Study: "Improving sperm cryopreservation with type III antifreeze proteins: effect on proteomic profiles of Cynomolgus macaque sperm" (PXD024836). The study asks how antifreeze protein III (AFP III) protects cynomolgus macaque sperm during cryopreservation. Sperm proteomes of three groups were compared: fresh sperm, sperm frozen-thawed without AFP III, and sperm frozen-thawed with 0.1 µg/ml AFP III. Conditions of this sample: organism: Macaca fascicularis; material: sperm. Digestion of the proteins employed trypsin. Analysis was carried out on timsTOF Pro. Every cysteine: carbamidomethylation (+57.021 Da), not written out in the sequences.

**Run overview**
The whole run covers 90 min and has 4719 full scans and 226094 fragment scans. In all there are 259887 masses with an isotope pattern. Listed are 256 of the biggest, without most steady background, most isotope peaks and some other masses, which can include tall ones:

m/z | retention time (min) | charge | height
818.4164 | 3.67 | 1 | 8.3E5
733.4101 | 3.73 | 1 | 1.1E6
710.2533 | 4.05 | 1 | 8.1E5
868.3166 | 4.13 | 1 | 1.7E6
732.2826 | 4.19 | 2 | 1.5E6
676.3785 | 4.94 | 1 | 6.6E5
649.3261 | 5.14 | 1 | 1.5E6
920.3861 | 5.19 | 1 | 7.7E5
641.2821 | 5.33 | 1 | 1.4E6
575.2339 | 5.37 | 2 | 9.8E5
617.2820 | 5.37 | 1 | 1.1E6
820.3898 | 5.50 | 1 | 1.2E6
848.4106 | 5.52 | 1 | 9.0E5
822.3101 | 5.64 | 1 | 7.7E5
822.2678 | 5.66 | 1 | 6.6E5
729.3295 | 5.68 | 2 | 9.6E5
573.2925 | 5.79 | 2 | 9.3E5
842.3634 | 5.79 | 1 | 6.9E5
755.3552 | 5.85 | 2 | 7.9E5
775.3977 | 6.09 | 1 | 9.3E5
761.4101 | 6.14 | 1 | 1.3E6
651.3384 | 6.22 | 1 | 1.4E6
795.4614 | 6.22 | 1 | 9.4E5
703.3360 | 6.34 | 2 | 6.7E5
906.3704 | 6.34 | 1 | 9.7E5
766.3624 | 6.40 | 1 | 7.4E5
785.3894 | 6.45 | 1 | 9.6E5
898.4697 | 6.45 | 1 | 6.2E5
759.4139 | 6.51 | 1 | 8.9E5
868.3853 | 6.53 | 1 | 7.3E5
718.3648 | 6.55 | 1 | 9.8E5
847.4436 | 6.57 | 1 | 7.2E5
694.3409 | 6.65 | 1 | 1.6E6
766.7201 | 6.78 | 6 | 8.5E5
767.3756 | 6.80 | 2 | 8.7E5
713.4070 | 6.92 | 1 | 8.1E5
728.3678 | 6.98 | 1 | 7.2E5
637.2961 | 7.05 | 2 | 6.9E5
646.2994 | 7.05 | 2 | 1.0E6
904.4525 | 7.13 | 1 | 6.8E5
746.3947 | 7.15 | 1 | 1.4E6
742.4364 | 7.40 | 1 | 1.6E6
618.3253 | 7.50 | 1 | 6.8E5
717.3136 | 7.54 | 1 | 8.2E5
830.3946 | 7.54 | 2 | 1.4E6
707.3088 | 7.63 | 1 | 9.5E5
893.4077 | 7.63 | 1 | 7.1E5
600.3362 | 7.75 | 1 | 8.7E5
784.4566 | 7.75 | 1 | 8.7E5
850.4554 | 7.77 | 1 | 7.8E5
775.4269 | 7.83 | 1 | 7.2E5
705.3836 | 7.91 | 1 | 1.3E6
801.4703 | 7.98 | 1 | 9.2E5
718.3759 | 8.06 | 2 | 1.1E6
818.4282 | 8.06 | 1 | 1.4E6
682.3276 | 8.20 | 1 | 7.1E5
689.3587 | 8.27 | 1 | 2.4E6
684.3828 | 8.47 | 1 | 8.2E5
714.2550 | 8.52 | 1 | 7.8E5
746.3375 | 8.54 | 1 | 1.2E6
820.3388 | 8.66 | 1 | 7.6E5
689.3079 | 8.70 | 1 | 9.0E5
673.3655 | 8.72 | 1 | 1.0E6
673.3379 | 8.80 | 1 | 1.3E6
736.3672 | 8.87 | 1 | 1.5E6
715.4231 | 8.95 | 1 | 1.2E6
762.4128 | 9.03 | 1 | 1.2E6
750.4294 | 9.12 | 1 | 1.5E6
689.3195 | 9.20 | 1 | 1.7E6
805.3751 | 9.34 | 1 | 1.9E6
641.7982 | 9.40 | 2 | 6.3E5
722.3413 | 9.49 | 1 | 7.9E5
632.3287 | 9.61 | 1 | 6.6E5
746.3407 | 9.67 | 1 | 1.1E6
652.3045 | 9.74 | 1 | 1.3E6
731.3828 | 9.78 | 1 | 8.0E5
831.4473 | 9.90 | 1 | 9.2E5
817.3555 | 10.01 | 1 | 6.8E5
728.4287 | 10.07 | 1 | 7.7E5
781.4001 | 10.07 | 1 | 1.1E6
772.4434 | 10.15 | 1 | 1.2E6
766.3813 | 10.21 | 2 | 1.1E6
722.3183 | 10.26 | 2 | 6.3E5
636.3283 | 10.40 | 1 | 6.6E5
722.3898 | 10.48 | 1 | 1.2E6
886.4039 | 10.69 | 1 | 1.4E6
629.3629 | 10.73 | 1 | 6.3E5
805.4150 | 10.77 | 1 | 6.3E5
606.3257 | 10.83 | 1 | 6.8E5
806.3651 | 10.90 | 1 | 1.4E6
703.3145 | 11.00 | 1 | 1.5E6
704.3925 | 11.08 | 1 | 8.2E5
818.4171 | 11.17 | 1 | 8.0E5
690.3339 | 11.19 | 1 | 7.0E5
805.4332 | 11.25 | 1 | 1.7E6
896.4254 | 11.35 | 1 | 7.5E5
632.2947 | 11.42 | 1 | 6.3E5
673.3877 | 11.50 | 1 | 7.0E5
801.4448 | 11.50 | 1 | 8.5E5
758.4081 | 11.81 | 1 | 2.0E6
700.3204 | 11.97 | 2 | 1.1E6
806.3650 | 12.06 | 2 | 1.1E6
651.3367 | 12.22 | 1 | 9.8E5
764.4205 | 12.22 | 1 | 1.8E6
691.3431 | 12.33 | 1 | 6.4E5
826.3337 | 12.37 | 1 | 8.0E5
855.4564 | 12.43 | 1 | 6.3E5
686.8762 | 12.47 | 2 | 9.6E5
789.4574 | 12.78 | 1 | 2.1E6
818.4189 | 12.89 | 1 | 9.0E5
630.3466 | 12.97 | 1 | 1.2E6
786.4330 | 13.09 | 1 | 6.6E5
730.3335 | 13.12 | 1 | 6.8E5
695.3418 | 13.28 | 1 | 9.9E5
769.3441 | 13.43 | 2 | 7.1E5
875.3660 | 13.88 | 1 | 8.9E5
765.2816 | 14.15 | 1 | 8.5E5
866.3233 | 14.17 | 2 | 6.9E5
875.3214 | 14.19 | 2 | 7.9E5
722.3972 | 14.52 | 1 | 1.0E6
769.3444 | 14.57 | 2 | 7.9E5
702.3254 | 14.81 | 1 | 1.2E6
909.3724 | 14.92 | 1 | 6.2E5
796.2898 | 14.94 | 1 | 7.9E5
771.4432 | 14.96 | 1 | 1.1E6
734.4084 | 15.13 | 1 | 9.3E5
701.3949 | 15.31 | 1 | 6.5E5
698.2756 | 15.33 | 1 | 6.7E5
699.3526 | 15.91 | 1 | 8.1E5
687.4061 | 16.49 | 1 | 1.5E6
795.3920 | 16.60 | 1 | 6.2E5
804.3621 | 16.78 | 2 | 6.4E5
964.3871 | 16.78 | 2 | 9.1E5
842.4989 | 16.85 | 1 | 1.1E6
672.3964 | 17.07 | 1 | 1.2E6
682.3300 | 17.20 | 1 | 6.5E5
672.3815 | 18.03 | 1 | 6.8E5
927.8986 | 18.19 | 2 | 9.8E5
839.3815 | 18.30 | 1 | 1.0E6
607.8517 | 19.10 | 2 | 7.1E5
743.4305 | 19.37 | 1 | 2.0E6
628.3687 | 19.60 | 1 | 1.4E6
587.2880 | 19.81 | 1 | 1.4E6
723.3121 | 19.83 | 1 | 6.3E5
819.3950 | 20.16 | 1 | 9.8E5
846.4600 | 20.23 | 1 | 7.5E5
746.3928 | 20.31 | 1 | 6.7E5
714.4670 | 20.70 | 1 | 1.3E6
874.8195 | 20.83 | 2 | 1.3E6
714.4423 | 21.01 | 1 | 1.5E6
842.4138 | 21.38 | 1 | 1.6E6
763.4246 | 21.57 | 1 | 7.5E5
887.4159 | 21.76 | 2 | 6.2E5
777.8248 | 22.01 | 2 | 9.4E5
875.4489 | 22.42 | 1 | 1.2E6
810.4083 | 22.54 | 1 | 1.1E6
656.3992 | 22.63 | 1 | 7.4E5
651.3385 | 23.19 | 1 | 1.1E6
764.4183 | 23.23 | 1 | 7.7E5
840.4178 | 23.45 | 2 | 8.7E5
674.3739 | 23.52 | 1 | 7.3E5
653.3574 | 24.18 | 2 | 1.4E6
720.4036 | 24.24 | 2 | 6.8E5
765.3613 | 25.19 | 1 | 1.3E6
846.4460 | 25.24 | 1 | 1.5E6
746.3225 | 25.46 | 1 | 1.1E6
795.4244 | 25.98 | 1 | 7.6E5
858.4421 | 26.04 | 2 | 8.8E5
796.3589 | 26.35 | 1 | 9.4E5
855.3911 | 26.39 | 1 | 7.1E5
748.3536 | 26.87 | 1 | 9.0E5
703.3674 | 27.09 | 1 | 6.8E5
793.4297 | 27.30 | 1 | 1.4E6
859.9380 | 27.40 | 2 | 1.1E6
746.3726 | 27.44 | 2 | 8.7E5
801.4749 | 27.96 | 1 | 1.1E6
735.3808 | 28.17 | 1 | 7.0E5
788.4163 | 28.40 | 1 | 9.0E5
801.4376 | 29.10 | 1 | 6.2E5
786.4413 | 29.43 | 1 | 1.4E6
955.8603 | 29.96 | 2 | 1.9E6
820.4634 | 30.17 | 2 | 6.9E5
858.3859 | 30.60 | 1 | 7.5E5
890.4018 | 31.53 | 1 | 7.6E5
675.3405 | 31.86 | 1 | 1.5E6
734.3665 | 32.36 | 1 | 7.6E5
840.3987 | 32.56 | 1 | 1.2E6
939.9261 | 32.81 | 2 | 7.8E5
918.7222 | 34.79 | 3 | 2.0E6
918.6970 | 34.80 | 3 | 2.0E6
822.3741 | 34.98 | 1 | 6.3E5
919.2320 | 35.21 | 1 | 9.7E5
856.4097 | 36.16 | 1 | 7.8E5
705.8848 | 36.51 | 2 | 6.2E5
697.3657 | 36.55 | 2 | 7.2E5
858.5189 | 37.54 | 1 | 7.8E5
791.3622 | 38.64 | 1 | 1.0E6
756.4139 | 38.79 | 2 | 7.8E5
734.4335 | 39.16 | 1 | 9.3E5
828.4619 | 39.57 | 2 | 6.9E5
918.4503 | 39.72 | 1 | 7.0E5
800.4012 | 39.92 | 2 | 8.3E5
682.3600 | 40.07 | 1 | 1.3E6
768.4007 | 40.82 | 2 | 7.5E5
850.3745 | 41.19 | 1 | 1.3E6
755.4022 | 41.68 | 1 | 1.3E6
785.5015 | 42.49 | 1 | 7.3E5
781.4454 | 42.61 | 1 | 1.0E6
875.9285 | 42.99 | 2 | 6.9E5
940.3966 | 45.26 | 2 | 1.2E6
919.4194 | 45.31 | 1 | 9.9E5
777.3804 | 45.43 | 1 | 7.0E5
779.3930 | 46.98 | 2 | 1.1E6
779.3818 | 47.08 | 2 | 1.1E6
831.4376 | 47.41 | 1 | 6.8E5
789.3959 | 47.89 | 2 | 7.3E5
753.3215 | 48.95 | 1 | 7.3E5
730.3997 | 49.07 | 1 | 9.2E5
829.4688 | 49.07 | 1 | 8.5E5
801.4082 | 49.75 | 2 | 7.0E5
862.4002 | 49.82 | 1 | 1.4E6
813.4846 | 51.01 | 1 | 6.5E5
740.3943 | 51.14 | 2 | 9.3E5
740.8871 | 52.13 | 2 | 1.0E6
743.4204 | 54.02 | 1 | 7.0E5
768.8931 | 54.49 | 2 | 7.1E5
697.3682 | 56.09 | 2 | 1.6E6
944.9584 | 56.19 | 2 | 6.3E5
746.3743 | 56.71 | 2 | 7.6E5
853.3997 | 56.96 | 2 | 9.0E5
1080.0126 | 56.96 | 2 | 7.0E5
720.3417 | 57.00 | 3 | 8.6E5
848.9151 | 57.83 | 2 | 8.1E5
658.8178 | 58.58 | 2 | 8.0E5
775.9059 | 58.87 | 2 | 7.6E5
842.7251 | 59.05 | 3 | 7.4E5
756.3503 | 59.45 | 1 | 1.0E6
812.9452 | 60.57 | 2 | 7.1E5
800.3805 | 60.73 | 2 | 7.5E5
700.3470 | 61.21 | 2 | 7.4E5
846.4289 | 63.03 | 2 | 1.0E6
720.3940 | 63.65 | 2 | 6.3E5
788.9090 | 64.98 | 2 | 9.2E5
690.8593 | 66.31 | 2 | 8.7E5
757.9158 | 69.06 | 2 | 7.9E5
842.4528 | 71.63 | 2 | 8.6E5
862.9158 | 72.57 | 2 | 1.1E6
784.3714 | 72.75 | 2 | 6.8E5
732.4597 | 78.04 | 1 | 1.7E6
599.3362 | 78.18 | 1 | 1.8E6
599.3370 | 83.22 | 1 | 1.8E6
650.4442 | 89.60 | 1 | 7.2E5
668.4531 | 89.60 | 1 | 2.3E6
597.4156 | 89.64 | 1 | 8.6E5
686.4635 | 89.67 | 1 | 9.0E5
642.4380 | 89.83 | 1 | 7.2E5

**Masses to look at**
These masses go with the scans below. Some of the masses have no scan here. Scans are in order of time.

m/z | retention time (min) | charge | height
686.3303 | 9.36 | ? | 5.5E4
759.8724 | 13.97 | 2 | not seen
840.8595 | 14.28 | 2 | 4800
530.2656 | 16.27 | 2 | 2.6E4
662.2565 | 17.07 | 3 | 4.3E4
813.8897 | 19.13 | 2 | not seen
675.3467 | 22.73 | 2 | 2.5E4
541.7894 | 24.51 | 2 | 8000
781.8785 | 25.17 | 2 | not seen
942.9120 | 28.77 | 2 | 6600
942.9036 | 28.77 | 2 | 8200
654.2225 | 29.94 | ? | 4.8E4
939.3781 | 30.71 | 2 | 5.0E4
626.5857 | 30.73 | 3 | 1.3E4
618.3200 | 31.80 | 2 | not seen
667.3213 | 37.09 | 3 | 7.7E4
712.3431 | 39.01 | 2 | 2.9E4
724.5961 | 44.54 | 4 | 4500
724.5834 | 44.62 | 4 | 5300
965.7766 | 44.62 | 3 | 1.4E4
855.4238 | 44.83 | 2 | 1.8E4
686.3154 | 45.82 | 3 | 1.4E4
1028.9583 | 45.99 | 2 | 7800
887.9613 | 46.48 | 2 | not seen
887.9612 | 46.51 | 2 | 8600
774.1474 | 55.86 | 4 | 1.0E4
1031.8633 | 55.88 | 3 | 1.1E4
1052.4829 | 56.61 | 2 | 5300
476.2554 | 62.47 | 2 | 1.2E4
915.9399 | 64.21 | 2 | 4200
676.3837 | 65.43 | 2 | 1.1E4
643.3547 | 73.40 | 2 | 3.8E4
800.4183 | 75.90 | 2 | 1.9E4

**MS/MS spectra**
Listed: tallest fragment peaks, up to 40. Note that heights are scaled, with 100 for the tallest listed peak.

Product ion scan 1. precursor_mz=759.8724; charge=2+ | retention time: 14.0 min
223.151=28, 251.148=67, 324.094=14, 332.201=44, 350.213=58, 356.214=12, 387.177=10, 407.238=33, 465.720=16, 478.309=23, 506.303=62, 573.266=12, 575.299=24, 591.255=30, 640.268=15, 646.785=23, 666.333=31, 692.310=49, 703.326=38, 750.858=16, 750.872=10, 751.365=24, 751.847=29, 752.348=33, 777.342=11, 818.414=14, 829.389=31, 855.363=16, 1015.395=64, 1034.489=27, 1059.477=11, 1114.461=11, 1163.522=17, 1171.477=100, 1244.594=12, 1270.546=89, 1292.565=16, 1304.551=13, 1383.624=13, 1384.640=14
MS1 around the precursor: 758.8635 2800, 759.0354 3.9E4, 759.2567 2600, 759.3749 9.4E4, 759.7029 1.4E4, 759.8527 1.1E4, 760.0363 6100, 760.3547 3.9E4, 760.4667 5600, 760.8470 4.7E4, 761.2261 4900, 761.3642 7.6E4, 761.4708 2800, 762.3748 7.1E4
Peaks accounted for: [(575.299, "y5+"), (818.414, "y7+"), (1034.489, "y9+"), (1163.522, "y10+"), (1292.565, "y11+"), (646.785, "y11++"), (703.326, "y12++"), (356.214, "b3+"), (387.177, "y3-H2O+"), (573.266, "y10-H2O++"), (750.872, "p-H2O++"), (751.365, "p-NH3++")]
Best hit: LLEETDKDGLEEK
Confidence: very strong, 99%
Likely interfering peptide: HLVGVCYTEDEAK, charge 2, m/z 760.85; its peaks: b2+ 251.148, b3+ 350.213, b5+ 506.303, y5+ 591.255, b6+ 666.333, b7+ 829.389, y7+ 855.363, y8+ 1015.395, b9+ 1059.477, y9+ 1114.461, y10+ 1171.477, y11+ 1270.546, y12+ 1383.624

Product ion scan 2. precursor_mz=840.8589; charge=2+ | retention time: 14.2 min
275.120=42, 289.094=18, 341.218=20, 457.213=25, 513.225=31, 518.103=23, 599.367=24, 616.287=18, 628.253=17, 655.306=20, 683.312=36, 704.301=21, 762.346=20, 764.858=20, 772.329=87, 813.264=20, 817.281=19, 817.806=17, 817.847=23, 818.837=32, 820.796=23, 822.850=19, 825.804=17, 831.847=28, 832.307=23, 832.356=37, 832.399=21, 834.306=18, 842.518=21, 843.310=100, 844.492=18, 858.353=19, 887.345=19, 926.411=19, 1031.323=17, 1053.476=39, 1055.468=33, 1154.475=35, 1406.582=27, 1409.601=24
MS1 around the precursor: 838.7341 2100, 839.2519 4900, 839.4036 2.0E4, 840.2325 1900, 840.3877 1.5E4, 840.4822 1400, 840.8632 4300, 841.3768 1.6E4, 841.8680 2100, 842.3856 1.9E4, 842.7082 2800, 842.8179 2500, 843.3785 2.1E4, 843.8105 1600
Peaks accounted for: [(457.213, "y4+"), (762.346, "y7+"), (1406.582, "y13+"), (772.329, "y14++"), (275.120, "b2+"), (513.225, "b4+"), (628.253, "b5+"), (831.847, "p-H2O++"), (832.356, "p-H2O++ iso1")]
Best hit: HHHTDGAYFGTGFPH
Confidence: moderate, 75%

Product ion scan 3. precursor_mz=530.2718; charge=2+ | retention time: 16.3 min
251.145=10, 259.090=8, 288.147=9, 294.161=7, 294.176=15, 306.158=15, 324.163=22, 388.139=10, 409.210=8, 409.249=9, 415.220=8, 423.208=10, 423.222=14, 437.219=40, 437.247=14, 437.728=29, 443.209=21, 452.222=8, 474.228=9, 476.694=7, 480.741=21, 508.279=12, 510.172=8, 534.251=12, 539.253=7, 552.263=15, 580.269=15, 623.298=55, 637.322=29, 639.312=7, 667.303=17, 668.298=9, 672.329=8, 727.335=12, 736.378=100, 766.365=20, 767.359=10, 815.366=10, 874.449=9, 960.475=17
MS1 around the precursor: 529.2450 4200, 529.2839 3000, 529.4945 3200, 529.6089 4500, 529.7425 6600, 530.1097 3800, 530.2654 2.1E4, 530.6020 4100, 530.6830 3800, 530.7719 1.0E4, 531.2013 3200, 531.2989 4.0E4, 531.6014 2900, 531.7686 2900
Peaks accounted for: [(294.176, "y2+"), (423.222, "y3+"), (552.263, "y4+"), (623.298, "y5+"), (736.378, "y6+"), (437.219, "y7++"), (960.475, "y8+"), (480.741, "y8++"), (324.163, "b3+"), (437.247, "b4+"), (508.279, "b5+"), (637.322, "b6+"), (766.365, "b7+"), (534.251, "y4-H2O+"), (306.158, "b3-H2O+"), (409.249, "a4+"), (259.090, "EE internal"), (443.209, "LAEE internal")]
Best hit: VSHLAEEFK
Confidence: very strong, 99%

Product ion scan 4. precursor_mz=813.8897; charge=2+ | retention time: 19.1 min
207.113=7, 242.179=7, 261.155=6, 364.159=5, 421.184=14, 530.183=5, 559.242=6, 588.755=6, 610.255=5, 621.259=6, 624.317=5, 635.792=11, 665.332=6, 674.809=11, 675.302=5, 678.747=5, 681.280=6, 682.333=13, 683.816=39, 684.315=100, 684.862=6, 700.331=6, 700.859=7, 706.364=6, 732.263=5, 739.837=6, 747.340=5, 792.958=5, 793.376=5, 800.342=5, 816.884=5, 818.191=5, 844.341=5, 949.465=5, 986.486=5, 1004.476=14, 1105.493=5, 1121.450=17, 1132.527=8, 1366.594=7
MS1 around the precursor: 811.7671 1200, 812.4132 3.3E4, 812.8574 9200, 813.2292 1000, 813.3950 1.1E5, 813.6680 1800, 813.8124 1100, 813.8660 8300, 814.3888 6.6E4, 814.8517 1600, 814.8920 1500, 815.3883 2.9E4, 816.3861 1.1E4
Peaks accounted for: [(1132.527, "y11+"), (683.816, "y13++"), (261.155, "b2+"), (624.317, "b5+"), (674.809, "y13-H2O++"), (675.302, "y13-NH3++")]
Best hit: FIPHEGPGPGDYNVK
Confidence: weak, 45%

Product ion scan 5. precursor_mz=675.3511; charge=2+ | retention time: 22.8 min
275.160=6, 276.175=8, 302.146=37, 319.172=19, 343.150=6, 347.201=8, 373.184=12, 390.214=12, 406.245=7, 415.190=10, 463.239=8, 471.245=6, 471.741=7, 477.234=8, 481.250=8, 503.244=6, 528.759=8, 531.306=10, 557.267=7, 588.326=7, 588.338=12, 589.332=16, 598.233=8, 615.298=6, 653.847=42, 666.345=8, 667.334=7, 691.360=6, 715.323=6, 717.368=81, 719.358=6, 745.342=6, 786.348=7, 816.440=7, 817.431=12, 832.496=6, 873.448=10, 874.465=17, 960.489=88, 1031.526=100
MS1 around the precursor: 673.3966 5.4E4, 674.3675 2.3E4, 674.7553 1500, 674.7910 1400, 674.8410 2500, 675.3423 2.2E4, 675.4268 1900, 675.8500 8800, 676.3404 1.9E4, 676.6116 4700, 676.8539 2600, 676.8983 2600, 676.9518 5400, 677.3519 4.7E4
Peaks accounted for: [(531.306, "y5+"), (588.338, "y6+"), (717.368, "y7+"), (816.440, "y8+"), (873.448, "y9+"), (960.489, "y10+"), (1031.526, "y11+"), (319.172, "b2+"), (390.214, "b3+"), (477.234, "b4+"), (471.741, "y10-H2O++"), (302.146, "b2-NH3+"), (373.184, "b3-NH3+"), (745.342, "b7-NH3+"), (666.345, "p-H2O++")]
Best hit: FK(carb)ASGVEGADVVK
Confidence: strong, 85%
Competing matches: (carb)-FKASGVEGADVVK [very weak, 5%]

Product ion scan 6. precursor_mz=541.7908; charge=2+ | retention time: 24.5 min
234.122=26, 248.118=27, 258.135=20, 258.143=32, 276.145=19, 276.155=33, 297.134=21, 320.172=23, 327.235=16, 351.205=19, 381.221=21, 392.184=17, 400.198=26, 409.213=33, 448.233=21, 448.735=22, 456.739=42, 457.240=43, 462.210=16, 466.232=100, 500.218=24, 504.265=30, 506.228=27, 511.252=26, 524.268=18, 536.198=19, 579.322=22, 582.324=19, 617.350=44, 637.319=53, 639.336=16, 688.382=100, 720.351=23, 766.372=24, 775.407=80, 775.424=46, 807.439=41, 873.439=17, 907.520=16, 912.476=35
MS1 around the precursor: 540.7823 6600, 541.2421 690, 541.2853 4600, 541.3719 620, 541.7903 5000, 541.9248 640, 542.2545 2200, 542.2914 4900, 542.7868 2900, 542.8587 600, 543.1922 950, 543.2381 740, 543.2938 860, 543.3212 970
Peaks accounted for: [(276.155, "y2+"), (504.265, "y4+"), (617.350, "y5+"), (688.382, "y6+"), (775.424, "y7+"), (912.476, "y8+"), (456.739, "y8++"), (466.232, "b5+"), (579.322, "b6+"), (807.439, "b8+"), (258.143, "y2-H2O+"), (448.233, "b5-H2O+"), (457.240, "y8++ iso1")]
Best hit: GIHSALLDEK
Confidence: very strong, 99%

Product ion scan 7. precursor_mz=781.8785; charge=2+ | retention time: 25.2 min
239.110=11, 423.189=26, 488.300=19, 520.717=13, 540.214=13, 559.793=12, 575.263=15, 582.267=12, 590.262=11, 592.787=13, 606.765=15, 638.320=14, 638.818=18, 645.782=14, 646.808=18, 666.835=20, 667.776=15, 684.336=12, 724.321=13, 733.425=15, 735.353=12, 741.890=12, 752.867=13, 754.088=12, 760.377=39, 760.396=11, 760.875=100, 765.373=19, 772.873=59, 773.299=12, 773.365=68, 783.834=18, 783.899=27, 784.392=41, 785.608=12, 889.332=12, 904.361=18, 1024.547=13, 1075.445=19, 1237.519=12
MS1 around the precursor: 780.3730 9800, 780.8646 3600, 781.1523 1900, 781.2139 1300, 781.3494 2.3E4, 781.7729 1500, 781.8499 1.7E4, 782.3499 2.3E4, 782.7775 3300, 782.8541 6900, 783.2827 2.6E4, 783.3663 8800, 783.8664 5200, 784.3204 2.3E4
Peaks accounted for: [(488.300, "y4+"), (1024.547, "y8+"), (638.320, "y10++"), (666.835, "y11++"), (773.299, "b7+"), (904.361, "b8+"), (1075.445, "b9+"), (772.873, "p-H2O++"), (773.365, "p-NH3++"), (638.818, "y10++ iso1")]
Best hit: ETGNHYAMK(carb)ILDK
Confidence: very weak, 35%

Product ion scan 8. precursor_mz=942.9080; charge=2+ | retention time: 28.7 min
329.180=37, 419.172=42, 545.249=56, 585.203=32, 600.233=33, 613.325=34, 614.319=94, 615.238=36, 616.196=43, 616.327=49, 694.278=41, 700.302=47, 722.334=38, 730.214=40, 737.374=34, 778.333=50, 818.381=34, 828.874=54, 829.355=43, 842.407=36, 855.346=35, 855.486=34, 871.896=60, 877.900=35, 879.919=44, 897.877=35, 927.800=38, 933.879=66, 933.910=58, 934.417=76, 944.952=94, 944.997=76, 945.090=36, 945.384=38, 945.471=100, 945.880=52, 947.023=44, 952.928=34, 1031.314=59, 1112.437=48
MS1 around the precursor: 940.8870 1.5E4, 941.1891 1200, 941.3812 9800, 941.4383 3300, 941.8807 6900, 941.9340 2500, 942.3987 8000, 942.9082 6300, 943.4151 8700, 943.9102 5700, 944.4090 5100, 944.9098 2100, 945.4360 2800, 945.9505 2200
Peaks accounted for: [(700.302, "y6+"), (778.333, "y14++"), (933.910, "p-H2O++"), (934.417, "p-NH3++")]
Best hit: MVVSQIDGHMSGQMVEH
Confidence: weak, 50%

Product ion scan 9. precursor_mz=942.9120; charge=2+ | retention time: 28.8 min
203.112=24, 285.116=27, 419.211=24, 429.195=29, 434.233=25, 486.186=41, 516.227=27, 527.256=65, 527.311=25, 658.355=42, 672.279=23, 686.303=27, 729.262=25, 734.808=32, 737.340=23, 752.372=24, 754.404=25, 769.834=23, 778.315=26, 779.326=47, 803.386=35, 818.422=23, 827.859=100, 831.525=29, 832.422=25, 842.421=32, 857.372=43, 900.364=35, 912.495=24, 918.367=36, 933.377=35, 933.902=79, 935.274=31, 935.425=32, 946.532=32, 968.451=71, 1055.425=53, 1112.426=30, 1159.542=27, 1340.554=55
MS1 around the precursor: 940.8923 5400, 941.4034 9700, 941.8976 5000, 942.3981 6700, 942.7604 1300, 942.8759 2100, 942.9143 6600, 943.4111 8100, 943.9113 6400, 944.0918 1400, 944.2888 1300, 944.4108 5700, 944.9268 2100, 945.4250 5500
Peaks accounted for: [(285.116, "y2+"), (918.367, "y8+"), (1055.425, "y9+"), (1340.554, "y12+"), (734.808, "y13++"), (827.859, "y15++"), (658.355, "b6+"), (900.364, "y8-H2O+"), (527.256, "b5-H2O+"), (933.902, "p-H2O++")]
Best hit: MVVSQIDGHMSGQMVEH
Confidence: moderate, 80%

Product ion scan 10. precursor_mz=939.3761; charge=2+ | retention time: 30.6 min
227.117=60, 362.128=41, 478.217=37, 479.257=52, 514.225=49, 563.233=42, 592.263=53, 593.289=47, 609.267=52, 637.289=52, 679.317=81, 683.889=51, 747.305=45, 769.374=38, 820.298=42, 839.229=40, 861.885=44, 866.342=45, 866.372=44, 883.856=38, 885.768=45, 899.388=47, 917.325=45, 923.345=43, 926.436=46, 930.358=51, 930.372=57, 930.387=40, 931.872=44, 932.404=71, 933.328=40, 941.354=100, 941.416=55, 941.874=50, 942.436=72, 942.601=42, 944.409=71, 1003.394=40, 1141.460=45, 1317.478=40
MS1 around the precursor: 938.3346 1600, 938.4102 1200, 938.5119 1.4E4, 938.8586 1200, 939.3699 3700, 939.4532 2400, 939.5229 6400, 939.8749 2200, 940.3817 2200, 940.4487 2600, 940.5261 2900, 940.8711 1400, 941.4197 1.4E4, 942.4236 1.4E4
Peaks accounted for: [(478.217, "y4+"), (592.263, "y5+"), (866.342, "y7+"), (1003.394, "y8+"), (609.267, "b5+"), (930.372, "p-H2O++")]
Best hit: VQSYMEHHCNNSTDR
Confidence: weak, 60%

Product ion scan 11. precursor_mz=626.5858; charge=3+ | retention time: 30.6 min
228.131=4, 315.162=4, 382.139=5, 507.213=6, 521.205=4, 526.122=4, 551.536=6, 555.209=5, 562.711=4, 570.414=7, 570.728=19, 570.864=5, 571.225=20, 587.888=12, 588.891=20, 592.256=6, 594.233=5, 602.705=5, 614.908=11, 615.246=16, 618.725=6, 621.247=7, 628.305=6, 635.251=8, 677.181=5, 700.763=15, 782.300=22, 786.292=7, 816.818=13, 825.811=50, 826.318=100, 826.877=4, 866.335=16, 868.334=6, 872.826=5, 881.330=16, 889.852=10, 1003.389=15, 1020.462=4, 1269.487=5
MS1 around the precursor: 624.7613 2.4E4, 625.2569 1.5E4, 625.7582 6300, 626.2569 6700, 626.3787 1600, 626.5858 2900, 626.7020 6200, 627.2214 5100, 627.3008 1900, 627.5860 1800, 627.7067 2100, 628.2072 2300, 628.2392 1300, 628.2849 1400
Peaks accounted for: [(592.256, "y5+"), (866.335, "y7+"), (1003.389, "y8+"), (570.728, "y9++"), (1269.487, "y10+"), (635.251, "y10++"), (782.300, "y12++"), (825.811, "y13++"), (889.852, "y14++"), (228.131, "b2+"), (315.162, "b3+"), (700.763, "b11++"), (816.818, "y13-H2O++"), (881.330, "y14-NH3++"), (786.292, "b13-NH3++"), (382.139, "SYM internal"), (571.225, "y9++ iso1")]
Best hit: VQSYMEHHCNNSTDR
Confidence: very strong, 99%

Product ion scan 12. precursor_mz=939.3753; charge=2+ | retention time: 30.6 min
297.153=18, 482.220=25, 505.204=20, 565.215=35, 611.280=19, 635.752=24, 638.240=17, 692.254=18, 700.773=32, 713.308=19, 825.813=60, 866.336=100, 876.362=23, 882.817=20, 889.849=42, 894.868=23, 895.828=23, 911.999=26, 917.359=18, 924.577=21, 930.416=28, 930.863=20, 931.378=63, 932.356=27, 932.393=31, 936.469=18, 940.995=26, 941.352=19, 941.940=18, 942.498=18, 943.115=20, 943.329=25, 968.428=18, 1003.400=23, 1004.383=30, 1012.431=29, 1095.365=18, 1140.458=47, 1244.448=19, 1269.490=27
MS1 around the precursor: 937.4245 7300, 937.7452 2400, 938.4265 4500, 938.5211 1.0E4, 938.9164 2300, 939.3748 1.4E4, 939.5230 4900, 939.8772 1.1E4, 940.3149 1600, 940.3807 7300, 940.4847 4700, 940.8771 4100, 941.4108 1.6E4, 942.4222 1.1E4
Same neutral mass as scan 11, at another charge and at about the same time. The peaks in common include that scan's b11++, y7+, y8+, y10+, y13++ and y14++.
Peaks accounted for: [(866.336, "y7+"), (1003.400, "y8+"), (1140.458, "y9+"), (1269.490, "y10+"), (825.813, "y13++"), (889.849, "y14++"), (1012.431, "b8+"), (700.773, "b11++"), (297.153, "b3-H2O+"), (692.254, "b11-NH3++"), (930.863, "p-NH3++")]
Best hit: VQSYMEHHCNNSTDR
Confidence: very strong, 99%

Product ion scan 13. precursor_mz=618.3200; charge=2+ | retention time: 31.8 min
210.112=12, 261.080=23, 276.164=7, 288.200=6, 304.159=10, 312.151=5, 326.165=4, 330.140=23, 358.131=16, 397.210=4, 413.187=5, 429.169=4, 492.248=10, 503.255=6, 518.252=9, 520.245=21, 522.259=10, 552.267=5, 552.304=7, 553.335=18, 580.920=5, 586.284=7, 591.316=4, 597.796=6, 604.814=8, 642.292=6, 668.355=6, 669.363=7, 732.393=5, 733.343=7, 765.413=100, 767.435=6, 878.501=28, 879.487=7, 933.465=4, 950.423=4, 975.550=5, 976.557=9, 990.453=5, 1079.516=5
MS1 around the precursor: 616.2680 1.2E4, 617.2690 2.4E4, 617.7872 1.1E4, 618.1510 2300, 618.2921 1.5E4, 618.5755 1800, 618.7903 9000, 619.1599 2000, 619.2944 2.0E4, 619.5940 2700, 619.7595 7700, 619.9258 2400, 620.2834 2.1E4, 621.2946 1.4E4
Peaks accounted for: [(553.335, "y5+"), (668.355, "y6+"), (765.413, "y7+"), (878.501, "y8+"), (975.550, "y9+"), (261.080, "b2+"), (358.131, "b3+"), (990.453, "b9+"), (330.140, "a3+"), (312.151, "PDV internal"), (326.165, "LPD internal"), (520.245, "PDVAH internal")]
Best hit: D(-h2o)YPLPDVAHVK
Confidence: strong, 90%

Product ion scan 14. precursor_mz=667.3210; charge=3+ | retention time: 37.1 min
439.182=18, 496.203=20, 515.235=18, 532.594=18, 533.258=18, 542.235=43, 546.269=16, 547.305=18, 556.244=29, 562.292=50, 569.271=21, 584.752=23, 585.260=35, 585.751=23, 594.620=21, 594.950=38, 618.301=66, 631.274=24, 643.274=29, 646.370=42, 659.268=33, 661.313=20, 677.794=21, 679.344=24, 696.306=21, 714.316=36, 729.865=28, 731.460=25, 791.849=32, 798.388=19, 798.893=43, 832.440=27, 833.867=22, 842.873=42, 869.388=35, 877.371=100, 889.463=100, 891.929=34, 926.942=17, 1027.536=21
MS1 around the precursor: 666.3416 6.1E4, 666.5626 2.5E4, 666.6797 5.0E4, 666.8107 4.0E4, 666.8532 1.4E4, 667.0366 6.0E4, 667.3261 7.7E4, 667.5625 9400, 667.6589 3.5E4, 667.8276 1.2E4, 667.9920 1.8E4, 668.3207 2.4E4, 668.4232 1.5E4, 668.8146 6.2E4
Peaks accounted for: [(547.305, "y5+"), (646.370, "y6+"), (832.440, "y7+"), (889.463, "y8+"), (562.292, "y10++"), (679.344, "y12++"), (729.865, "y13++"), (798.388, "y14++"), (594.620, "y16+++"), (926.942, "y17++"), (618.301, "y17+++"), (542.235, "b5+"), (643.274, "b6+"), (714.316, "b7+"), (877.371, "b8+"), (556.244, "b10++"), (584.752, "b11++"), (677.794, "b12++"), (791.849, "b14++"), (696.306, "b7-H2O+"), (661.313, "p-H2O+++"), (594.950, "y16+++ iso1")]
Best hit: FAGEHTAYPHGWVETAVK
Confidence: very strong, 99%

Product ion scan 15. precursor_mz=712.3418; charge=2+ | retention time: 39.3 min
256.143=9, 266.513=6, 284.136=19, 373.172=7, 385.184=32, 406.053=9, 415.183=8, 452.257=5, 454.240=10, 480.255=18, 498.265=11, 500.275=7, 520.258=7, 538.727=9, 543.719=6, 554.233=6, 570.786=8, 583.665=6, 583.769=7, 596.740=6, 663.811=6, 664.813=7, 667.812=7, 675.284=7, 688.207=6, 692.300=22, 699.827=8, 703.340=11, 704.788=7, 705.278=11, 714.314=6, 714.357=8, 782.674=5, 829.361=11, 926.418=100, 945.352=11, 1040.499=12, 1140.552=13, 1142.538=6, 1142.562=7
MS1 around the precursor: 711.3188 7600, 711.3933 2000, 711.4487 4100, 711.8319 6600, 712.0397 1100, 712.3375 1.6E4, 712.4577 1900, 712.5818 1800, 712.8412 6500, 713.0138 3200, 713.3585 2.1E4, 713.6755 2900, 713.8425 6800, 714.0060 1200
Peaks accounted for: [(692.300, "y5+"), (829.361, "y6+"), (415.183, "y6++"), (926.418, "y7+"), (520.258, "y8++"), (1140.552, "y9+"), (570.786, "y9++"), (663.811, "y10++"), (284.136, "b2+"), (385.184, "b3+"), (498.265, "b4+"), (675.284, "y5-NH3+"), (480.255, "b4-H2O+"), (714.357, "b6-H2O+"), (256.143, "a2+"), (703.340, "p-H2O++")]
Best hit: PWTLPHCQQTR
Confidence: very strong, 99%

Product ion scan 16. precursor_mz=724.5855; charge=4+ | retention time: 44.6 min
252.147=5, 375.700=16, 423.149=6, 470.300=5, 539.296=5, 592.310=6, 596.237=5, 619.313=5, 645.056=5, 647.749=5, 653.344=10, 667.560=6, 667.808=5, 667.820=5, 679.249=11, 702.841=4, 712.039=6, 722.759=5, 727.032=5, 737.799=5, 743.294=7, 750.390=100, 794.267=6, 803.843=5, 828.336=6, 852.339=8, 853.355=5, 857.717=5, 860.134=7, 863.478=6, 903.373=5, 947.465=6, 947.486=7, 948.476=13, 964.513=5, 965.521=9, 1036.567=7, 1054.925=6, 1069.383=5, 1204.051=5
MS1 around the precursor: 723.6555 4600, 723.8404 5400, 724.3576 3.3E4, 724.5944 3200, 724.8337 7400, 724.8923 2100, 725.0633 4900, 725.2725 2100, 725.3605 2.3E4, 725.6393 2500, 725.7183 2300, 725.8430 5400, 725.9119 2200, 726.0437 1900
Peaks accounted for: [(539.296, "y4+"), (653.344, "y5+"), (750.390, "y6+"), (375.700, "y6++"), (863.478, "y7+"), (964.513, "y8+"), (1204.051, "y21++"), (667.560, "y23++++"), (947.486, "y8-NH3+"), (679.249, "PYDSSE internal"), (667.808, "y23++++ iso1")]
Best hit: LDPYDSSEDDKEYVGFATLPNQVHR
Confidence: strong, 90%

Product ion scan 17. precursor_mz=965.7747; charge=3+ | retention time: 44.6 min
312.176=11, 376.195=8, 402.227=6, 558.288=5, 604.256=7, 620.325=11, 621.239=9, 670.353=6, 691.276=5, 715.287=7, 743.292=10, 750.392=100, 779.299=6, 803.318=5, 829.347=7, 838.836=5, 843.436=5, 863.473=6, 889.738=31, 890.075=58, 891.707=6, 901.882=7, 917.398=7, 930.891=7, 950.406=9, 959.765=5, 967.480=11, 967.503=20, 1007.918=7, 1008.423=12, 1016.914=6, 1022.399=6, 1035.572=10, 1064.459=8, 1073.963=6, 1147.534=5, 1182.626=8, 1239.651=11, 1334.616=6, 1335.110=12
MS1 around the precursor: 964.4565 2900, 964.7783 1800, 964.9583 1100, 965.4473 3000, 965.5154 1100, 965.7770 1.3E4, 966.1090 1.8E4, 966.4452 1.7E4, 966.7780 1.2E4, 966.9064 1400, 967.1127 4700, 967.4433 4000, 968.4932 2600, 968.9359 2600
Peaks accounted for: [(312.176, "y2+"), (750.392, "y6+"), (863.473, "y7+"), (1035.572, "y9+"), (1182.626, "y10+"), (1239.651, "y11+"), (620.325, "y11++"), (889.738, "y23+++"), (604.256, "b5+"), (691.276, "b6+"), (1022.399, "b9+"), (779.299, "b13++"), (930.891, "b16++"), (1016.914, "b18++"), (1007.918, "b18-H2O++"), (1008.423, "b18-NH3++"), (1064.459, "b19-H2O++"), (959.765, "p-H2O+++"), (890.075, "y23+++ iso1")]
Best hit: LDPYDSSEDDKEYVGFATLPNQVHR
Confidence: strong, 90%

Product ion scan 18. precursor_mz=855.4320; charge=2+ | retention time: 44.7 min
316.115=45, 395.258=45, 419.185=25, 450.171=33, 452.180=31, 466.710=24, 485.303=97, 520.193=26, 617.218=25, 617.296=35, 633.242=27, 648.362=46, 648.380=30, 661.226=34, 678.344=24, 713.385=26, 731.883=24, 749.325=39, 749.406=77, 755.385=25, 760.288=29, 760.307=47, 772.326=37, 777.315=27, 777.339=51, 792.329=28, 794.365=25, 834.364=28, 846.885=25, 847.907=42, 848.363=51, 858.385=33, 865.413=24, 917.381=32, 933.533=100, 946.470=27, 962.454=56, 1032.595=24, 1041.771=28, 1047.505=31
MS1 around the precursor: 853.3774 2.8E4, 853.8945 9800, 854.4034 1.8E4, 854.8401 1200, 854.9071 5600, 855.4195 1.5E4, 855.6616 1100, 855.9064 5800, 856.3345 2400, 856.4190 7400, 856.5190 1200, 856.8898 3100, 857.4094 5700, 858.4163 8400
Peaks accounted for: [(485.303, "y4+"), (648.362, "y5+"), (749.406, "y6+"), (933.533, "y8+"), (1032.595, "y9+"), (450.171, "b4+"), (777.339, "b7+"), (848.363, "b8+"), (661.226, "b6-NH3+"), (760.307, "b7-NH3+")]
Best hit: CAAFNNVAITYPIQK
Confidence: strong, 90%

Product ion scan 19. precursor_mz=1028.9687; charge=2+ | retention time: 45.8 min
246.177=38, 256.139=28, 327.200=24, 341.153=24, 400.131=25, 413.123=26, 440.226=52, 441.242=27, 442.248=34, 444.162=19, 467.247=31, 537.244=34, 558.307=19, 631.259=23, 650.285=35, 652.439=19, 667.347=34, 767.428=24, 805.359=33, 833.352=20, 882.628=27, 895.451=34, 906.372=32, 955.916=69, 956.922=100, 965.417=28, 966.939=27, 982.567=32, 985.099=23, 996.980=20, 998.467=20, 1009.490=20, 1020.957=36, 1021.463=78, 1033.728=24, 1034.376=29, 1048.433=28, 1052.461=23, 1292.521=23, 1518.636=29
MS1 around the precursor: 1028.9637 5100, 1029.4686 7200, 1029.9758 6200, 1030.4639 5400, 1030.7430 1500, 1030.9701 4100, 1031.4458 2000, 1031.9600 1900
Peaks accounted for: [(246.177, "y2+"), (805.359, "y6+"), (1048.433, "y8+"), (1518.636, "y12+"), (341.153, "b3+"), (440.226, "b4+"), (667.347, "b6+"), (895.451, "b8+"), (1009.490, "b9+"), (906.372, "b15++"), (955.916, "b16++"), (650.285, "y5-H2O+"), (256.139, "a2+")]
Best hit: PWGVVQVENENHCDFVK
Confidence: very strong, 99%

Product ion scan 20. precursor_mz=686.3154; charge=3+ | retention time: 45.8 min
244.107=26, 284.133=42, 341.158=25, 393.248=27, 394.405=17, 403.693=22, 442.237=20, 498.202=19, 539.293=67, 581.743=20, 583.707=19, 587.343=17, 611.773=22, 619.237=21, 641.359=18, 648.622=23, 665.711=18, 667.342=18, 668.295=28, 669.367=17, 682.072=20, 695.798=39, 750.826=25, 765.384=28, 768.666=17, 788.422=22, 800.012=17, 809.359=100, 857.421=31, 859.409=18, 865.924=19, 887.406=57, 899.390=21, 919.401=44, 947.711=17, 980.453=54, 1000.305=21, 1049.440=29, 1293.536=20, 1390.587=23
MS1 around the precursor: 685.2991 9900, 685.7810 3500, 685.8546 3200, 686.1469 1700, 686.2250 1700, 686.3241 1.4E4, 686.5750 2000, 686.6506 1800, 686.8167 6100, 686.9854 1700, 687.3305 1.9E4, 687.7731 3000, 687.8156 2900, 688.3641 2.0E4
Peaks accounted for: [(393.248, "y3+"), (668.295, "y5+"), (919.401, "y7+"), (581.743, "y9++"), (1390.587, "y11+"), (695.798, "y11++"), (809.359, "y13++"), (887.406, "y15++"), (980.453, "y16++"), (284.133, "b2+"), (341.158, "b3+"), (539.293, "b5+"), (667.342, "b6+"), (750.826, "y12-H2O++"), (244.107, "WG internal"), (442.237, "WGVV internal")]
Best hit: PWGVVQVENENHCDFVK
Confidence: very strong, 99%

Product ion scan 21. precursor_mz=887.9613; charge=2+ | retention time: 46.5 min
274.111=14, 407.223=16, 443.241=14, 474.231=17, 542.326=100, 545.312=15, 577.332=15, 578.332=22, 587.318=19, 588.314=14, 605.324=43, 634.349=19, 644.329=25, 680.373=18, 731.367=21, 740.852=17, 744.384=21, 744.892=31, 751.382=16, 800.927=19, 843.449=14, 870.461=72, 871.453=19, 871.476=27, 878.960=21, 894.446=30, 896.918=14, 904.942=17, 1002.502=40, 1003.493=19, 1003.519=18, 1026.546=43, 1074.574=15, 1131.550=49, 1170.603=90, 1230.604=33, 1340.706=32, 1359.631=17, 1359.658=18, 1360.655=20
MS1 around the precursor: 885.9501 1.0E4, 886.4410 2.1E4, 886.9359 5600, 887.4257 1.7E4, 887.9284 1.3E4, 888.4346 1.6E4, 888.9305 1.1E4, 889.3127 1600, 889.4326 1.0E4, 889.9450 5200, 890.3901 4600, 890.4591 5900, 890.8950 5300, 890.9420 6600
Peaks accounted for: [(542.326, "y5+"), (870.461, "y8+"), (1026.546, "y10+"), (1170.603, "y12+"), (1340.706, "y14+"), (744.384, "y15++"), (800.927, "y16++"), (605.324, "b6+"), (474.231, "b5-H2O+"), (587.318, "b6-H2O+"), (644.329, "b7-H2O+"), (731.367, "b8-H2O+"), (577.332, "a6+"), (878.960, "p-H2O++"), (744.892, "y15++ iso1")]
Best hit: SSLFGLGSGVAEQPQVAK
Confidence: strong, 90%

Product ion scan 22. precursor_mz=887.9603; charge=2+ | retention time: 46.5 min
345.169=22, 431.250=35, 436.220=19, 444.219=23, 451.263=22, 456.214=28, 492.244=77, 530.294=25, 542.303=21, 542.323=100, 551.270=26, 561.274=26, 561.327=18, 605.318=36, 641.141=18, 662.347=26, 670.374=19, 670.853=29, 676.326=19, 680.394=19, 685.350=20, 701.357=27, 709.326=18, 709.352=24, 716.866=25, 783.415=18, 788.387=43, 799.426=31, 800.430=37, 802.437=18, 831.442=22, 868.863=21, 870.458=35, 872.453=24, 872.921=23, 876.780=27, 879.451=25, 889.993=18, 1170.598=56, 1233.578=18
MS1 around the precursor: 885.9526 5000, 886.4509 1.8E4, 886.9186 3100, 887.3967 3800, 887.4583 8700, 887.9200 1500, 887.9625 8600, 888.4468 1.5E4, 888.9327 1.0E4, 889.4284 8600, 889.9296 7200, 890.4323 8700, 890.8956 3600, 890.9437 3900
Same precursor as scan 21 and at about the same time. Recurring here: scan 21's b6+, y5+, y8+ and y12+.
Peaks accounted for: [(542.323, "y5+"), (670.374, "y6+"), (799.426, "y7+"), (870.458, "y8+"), (1170.598, "y12+"), (670.853, "y14++"), (492.244, "b5+"), (605.318, "b6+"), (662.347, "b7+"), (1233.578, "b13+"), (788.387, "b9-H2O+"), (879.451, "p-NH3++")]
Best hit: SSLFGLGSGVAEQPQVAK
Confidence: strong, 90%

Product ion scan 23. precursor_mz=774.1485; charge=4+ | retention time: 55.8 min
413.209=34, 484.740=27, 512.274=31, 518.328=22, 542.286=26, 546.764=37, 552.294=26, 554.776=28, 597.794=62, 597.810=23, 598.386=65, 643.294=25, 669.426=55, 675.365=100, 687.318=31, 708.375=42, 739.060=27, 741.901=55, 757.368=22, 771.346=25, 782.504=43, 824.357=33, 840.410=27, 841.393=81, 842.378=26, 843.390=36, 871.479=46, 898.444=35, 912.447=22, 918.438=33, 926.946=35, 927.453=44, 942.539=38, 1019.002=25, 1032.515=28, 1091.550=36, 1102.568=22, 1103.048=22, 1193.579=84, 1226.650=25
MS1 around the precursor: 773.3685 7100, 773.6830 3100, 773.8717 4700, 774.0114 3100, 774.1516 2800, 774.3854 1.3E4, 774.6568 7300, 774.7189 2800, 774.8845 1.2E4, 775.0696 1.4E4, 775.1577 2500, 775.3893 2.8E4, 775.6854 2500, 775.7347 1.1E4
Peaks accounted for: [(413.209, "y3+"), (512.274, "y4+"), (840.410, "y7+"), (484.740, "y8++"), (1193.579, "y10+"), (898.444, "y16++"), (926.946, "y17++"), (1019.002, "y19++"), (675.365, "b6+"), (871.479, "b8+"), (918.438, "y17-NH3++"), (1103.048, "y20-H2O++"), (927.453, "y17++ iso1")]
Best hit: VVLAYEPVWAIGTGK(carb)TATPQQAQEVHEK
Confidence: very weak, 30%

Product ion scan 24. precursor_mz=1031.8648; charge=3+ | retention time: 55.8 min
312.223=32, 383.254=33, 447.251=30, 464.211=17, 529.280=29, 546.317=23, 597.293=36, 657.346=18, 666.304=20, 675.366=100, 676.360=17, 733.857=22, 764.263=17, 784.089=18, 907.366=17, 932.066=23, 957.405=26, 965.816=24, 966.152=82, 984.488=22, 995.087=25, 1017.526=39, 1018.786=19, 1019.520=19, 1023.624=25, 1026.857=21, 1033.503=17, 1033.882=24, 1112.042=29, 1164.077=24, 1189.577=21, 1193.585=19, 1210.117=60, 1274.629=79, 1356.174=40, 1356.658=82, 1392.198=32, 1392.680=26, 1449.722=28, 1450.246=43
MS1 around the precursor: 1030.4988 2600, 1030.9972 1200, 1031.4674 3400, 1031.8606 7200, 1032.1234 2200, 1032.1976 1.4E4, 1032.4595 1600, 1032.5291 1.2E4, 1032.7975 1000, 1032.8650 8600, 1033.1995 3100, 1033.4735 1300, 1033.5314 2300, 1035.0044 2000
Peaks accounted for: [(1193.585, "y10+"), (597.293, "y10++"), (733.857, "y13++"), (1112.042, "y20++"), (1210.117, "y22++"), (1274.629, "y23++"), (1356.174, "y24++"), (965.816, "y26+++"), (312.223, "b3+"), (383.254, "b4+"), (546.317, "b5+"), (675.366, "b6+"), (1449.722, "y13-NH3+"), (657.346, "b6-H2O+")]
Best hit: VVLAYEPVWAIGTGK(carb)TATPQQAQEVHEK
Confidence: very weak, 30%

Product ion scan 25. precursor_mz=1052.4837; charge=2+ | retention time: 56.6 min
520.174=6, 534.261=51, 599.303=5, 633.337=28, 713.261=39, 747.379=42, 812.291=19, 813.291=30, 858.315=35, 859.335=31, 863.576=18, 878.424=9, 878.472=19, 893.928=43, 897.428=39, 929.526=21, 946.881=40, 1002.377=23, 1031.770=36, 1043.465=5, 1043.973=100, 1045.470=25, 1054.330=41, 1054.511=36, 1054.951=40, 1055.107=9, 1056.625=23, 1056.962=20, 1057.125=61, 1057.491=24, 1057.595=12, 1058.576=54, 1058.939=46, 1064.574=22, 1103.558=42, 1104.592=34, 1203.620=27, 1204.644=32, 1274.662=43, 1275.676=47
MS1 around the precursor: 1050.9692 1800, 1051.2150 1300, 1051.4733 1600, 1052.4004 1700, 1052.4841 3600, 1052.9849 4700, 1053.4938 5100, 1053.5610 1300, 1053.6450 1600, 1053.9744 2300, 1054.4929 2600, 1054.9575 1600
Peaks accounted for: [(534.261, "y4+"), (633.337, "y5+"), (747.379, "y6+"), (1203.620, "y10+"), (1274.662, "y11+"), (893.928, "y16++"), (1002.377, "b10+"), (812.291, "b8-H2O+"), (1043.465, "p-H2O++"), (1043.973, "p-NH3++"), (1275.676, "y11+ iso1")]
Best hit: GMENSSSHATLIENVLMDR
Confidence: strong, 90%

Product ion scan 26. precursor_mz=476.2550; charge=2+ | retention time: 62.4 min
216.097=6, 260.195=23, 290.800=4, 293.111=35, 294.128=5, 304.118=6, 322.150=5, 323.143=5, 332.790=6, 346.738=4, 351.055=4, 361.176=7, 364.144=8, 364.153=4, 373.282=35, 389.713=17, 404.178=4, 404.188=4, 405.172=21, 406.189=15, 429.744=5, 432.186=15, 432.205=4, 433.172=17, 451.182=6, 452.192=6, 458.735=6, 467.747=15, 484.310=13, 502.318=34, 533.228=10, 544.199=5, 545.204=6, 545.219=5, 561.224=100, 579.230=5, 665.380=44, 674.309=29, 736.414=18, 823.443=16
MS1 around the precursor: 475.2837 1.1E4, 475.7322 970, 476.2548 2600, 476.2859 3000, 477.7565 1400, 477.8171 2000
Peaks accounted for: [(260.195, "y2+"), (373.282, "y3+"), (502.318, "y4+"), (665.380, "y5+"), (736.414, "y6+"), (823.443, "y7+"), (216.097, "b2+"), (579.230, "b5+"), (484.310, "y4-H2O+"), (432.186, "b4-H2O+"), (433.172, "b4-NH3+"), (561.224, "b5-H2O+"), (674.309, "b6-H2O+"), (467.747, "p-NH3++"), (293.111, "YE internal"), (364.144, "AYE internal")]
Best hit: QSAYEIIK
Confidence: very strong, 99%

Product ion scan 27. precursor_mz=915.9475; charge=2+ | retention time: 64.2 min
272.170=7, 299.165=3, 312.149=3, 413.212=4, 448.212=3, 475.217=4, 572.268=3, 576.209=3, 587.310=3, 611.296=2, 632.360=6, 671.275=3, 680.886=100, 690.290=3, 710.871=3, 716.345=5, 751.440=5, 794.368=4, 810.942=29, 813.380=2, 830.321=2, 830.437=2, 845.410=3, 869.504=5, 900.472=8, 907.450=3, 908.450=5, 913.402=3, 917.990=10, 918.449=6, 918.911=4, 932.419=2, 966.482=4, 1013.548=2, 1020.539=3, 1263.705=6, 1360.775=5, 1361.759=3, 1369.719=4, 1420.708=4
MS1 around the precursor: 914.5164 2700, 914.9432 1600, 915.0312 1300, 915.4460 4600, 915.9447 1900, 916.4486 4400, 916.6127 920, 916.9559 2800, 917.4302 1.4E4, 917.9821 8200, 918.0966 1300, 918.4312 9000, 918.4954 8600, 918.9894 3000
Peaks accounted for: [(272.170, "y2+"), (587.310, "y5+"), (716.345, "y6+"), (900.472, "y8+"), (1013.548, "y9+"), (1369.719, "y12+"), (576.209, "b6+"), (671.275, "b7-H2O+"), (913.402, "b9-NH3+")]
Best hit: AACSADLQLALESLDPR via the M+1 peak
Confidence: strong, 90%

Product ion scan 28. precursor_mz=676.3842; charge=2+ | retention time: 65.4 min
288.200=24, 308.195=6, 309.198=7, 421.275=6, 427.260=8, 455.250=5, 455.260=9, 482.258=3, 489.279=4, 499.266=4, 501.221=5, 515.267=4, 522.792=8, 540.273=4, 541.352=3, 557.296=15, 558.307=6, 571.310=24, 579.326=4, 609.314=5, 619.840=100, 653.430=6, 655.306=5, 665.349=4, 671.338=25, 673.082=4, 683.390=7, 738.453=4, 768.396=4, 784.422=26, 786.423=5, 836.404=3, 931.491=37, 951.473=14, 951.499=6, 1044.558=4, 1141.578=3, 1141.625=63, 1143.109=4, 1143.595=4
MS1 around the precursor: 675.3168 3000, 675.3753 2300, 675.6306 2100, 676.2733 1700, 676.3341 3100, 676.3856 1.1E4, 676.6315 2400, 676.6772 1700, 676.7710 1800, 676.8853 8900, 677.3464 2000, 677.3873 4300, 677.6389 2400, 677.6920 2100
Peaks accounted for: [(288.200, "y2+"), (557.296, "y5+"), (671.338, "y6+"), (784.422, "y7+"), (931.491, "y8+"), (1044.558, "y9+"), (522.792, "y9++"), (1141.625, "y10+"), (571.310, "y10++"), (619.840, "y11++"), (308.195, "b3+"), (421.275, "b4+"), (540.273, "y5-NH3+"), (455.260, "PPLF internal")]
Best hit: LPPLFLNPGDLR
Confidence: very strong, 99%

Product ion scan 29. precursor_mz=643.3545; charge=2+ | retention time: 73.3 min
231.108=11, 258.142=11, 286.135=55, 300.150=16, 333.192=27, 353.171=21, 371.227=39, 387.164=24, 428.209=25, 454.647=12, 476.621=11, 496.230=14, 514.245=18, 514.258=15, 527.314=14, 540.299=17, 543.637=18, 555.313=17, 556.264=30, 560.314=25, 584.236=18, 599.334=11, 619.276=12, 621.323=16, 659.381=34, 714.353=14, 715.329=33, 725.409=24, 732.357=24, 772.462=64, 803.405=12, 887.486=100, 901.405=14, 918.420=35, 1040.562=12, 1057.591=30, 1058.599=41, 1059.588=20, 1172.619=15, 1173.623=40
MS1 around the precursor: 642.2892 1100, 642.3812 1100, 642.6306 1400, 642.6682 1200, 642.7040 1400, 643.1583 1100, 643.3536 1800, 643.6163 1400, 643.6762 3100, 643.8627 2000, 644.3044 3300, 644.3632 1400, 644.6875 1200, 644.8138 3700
Peaks accounted for: [(333.192, "y2+"), (560.314, "y4+"), (659.381, "y5+"), (772.462, "y6+"), (887.486, "y7+"), (1057.591, "y9+"), (1172.619, "y10+"), (286.135, "b3+"), (514.245, "b5+"), (1040.562, "y9-NH3+"), (496.230, "b5-H2O+"), (258.142, "a3+")]
Best hit: LDGLDLVNIWK
Confidence: very strong, 99%

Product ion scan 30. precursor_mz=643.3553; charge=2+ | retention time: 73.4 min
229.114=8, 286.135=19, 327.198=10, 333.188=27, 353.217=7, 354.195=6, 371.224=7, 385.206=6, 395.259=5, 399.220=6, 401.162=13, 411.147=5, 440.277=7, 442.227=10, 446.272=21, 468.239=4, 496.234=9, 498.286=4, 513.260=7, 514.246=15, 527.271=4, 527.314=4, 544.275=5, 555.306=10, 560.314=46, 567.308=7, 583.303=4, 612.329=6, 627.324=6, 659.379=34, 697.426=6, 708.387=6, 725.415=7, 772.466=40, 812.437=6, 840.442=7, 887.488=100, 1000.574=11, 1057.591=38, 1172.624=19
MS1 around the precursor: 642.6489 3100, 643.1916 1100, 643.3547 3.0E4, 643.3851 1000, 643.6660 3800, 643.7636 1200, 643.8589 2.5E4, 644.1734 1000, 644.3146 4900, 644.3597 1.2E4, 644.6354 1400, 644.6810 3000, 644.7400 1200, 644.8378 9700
Same precursor as scan 29 and at about the same time. Recurring here: that scan's b5+, y2+, y4+, y5+, y6+, y7+, y9+ and y10+.
Peaks accounted for: [(333.188, "y2+"), (446.272, "y3+"), (560.314, "y4+"), (659.379, "y5+"), (772.466, "y6+"), (887.488, "y7+"), (1000.574, "y8+"), (1057.591, "y9+"), (1172.624, "y10+"), (229.114, "b2+"), (286.135, "b3+"), (399.220, "b4+"), (514.246, "b5+"), (627.324, "b6+"), (840.442, "b8+"), (496.234, "b5-H2O+"), (708.387, "b7-H2O+"), (371.224, "a4+"), (327.198, "LVN internal"), (401.162, "DGLD internal"), (442.227, "DLVN internal")]
Best hit: LDGLDLVNIWK
Confidence: very strong, 99%

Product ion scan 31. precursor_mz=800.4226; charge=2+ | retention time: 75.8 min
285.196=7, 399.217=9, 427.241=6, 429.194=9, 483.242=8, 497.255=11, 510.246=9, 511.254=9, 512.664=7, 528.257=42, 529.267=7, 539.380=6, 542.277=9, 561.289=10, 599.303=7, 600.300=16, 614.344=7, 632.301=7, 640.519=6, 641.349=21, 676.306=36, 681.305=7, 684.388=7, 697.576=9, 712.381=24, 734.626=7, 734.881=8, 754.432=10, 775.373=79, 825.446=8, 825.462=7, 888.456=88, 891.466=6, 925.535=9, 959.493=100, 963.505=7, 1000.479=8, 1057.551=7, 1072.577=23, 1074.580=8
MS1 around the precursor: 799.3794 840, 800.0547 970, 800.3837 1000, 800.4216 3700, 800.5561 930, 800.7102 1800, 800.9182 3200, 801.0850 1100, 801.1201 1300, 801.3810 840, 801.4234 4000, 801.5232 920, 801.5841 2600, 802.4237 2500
Peaks accounted for: [(676.306, "y6+"), (775.373, "y7+"), (888.456, "y8+"), (959.493, "y9+"), (1072.577, "y10+"), (399.217, "b4+"), (528.257, "b5+"), (641.349, "b6+"), (712.381, "b7+"), (825.462, "b8+"), (510.246, "b5-H2O+"), (684.388, "a7+"), (429.194, "DELA internal")]
Best hit: GLIDELALVDLDEGK
Confidence: very strong, 99%

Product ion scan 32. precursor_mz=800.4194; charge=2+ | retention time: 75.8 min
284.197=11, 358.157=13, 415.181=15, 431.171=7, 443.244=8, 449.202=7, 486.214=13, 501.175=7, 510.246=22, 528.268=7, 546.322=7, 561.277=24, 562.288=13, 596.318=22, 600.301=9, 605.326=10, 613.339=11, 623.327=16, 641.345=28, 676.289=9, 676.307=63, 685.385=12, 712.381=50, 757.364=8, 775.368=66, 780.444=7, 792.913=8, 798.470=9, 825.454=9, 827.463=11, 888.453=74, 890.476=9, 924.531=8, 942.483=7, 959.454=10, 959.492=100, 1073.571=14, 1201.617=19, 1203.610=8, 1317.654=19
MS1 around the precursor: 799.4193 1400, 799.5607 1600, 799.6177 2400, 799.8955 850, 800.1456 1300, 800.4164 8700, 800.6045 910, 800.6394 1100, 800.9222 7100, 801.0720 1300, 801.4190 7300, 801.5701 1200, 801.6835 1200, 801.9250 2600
Same precursor as scan 31 and at about the same time. Shared peaks include scan 31's b5+, b6+, b7+, b8+, y6+, y7+, y8+ and y9+.
Peaks accounted for: [(561.277, "y5+"), (676.307, "y6+"), (775.368, "y7+"), (888.453, "y8+"), (959.492, "y9+"), (1201.617, "y11+"), (284.197, "b3+"), (528.268, "b5+"), (641.345, "b6+"), (712.381, "b7+"), (825.454, "b8+"), (924.531, "b9+"), (431.171, "y4-NH3+"), (757.364, "y7-H2O+"), (942.483, "y9-NH3+"), (510.246, "b5-H2O+"), (623.327, "b6-H2O+"), (358.157, "IDE internal"), (415.181, "LDEG internal")]
Best hit: GLIDELALVDLDEGK
Confidence: very strong, 99%

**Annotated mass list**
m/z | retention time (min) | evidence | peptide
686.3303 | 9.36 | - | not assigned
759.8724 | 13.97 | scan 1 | LLEETDKDGLEEK
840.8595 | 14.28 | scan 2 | HHHTDGAYFGTGFPH (uncertain)
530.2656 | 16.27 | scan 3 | VSHLAEEFK
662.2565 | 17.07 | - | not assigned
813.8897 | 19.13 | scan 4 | FIPHEGPGPGDYNVK (only a guess)
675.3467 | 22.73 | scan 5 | FK(carb)ASGVEGADVVK (site uncertain)
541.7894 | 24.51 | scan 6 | GIHSALLDEK
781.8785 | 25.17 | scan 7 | ETGNHYAMK(carb)ILDK (only a guess)
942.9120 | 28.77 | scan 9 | MVVSQIDGHMSGQMVEH (uncertain)
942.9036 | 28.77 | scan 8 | MVVSQIDGHMSGQMVEH (only a guess)
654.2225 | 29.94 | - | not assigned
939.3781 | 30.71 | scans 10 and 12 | VQSYMEHHCNNSTDR
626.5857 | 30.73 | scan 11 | VQSYMEHHCNNSTDR
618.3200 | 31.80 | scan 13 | D(-h2o)YPLPDVAHVK
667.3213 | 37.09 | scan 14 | FAGEHTAYPHGWVETAVK
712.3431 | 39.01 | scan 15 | PWTLPHCQQTR
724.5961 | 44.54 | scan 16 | LDPYDSSEDDKEYVGFATLPNQVHR
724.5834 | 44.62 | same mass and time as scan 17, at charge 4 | LDPYDSSEDDKEYVGFATLPNQVHR
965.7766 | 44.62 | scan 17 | LDPYDSSEDDKEYVGFATLPNQVHR
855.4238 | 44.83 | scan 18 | CAAFNNVAITYPIQK
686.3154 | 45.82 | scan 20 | PWGVVQVENENHCDFVK
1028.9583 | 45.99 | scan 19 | PWGVVQVENENHCDFVK
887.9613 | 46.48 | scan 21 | SSLFGLGSGVAEQPQVAK
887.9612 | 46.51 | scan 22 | SSLFGLGSGVAEQPQVAK
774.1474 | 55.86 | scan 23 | VVLAYEPVWAIGTGK(carb)TATPQQAQEVHEK (only a guess)
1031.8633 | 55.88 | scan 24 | VVLAYEPVWAIGTGK(carb)TATPQQAQEVHEK (only a guess)
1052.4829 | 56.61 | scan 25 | GMENSSSHATLIENVLMDR
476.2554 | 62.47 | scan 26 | QSAYEIIK
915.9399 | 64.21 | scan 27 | AACSADLQLALESLDPR via the M+1 peak
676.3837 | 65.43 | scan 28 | LPPLFLNPGDLR
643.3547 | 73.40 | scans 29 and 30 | LDGLDLVNIWK
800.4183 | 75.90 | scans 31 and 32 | GLIDELALVDLDEGK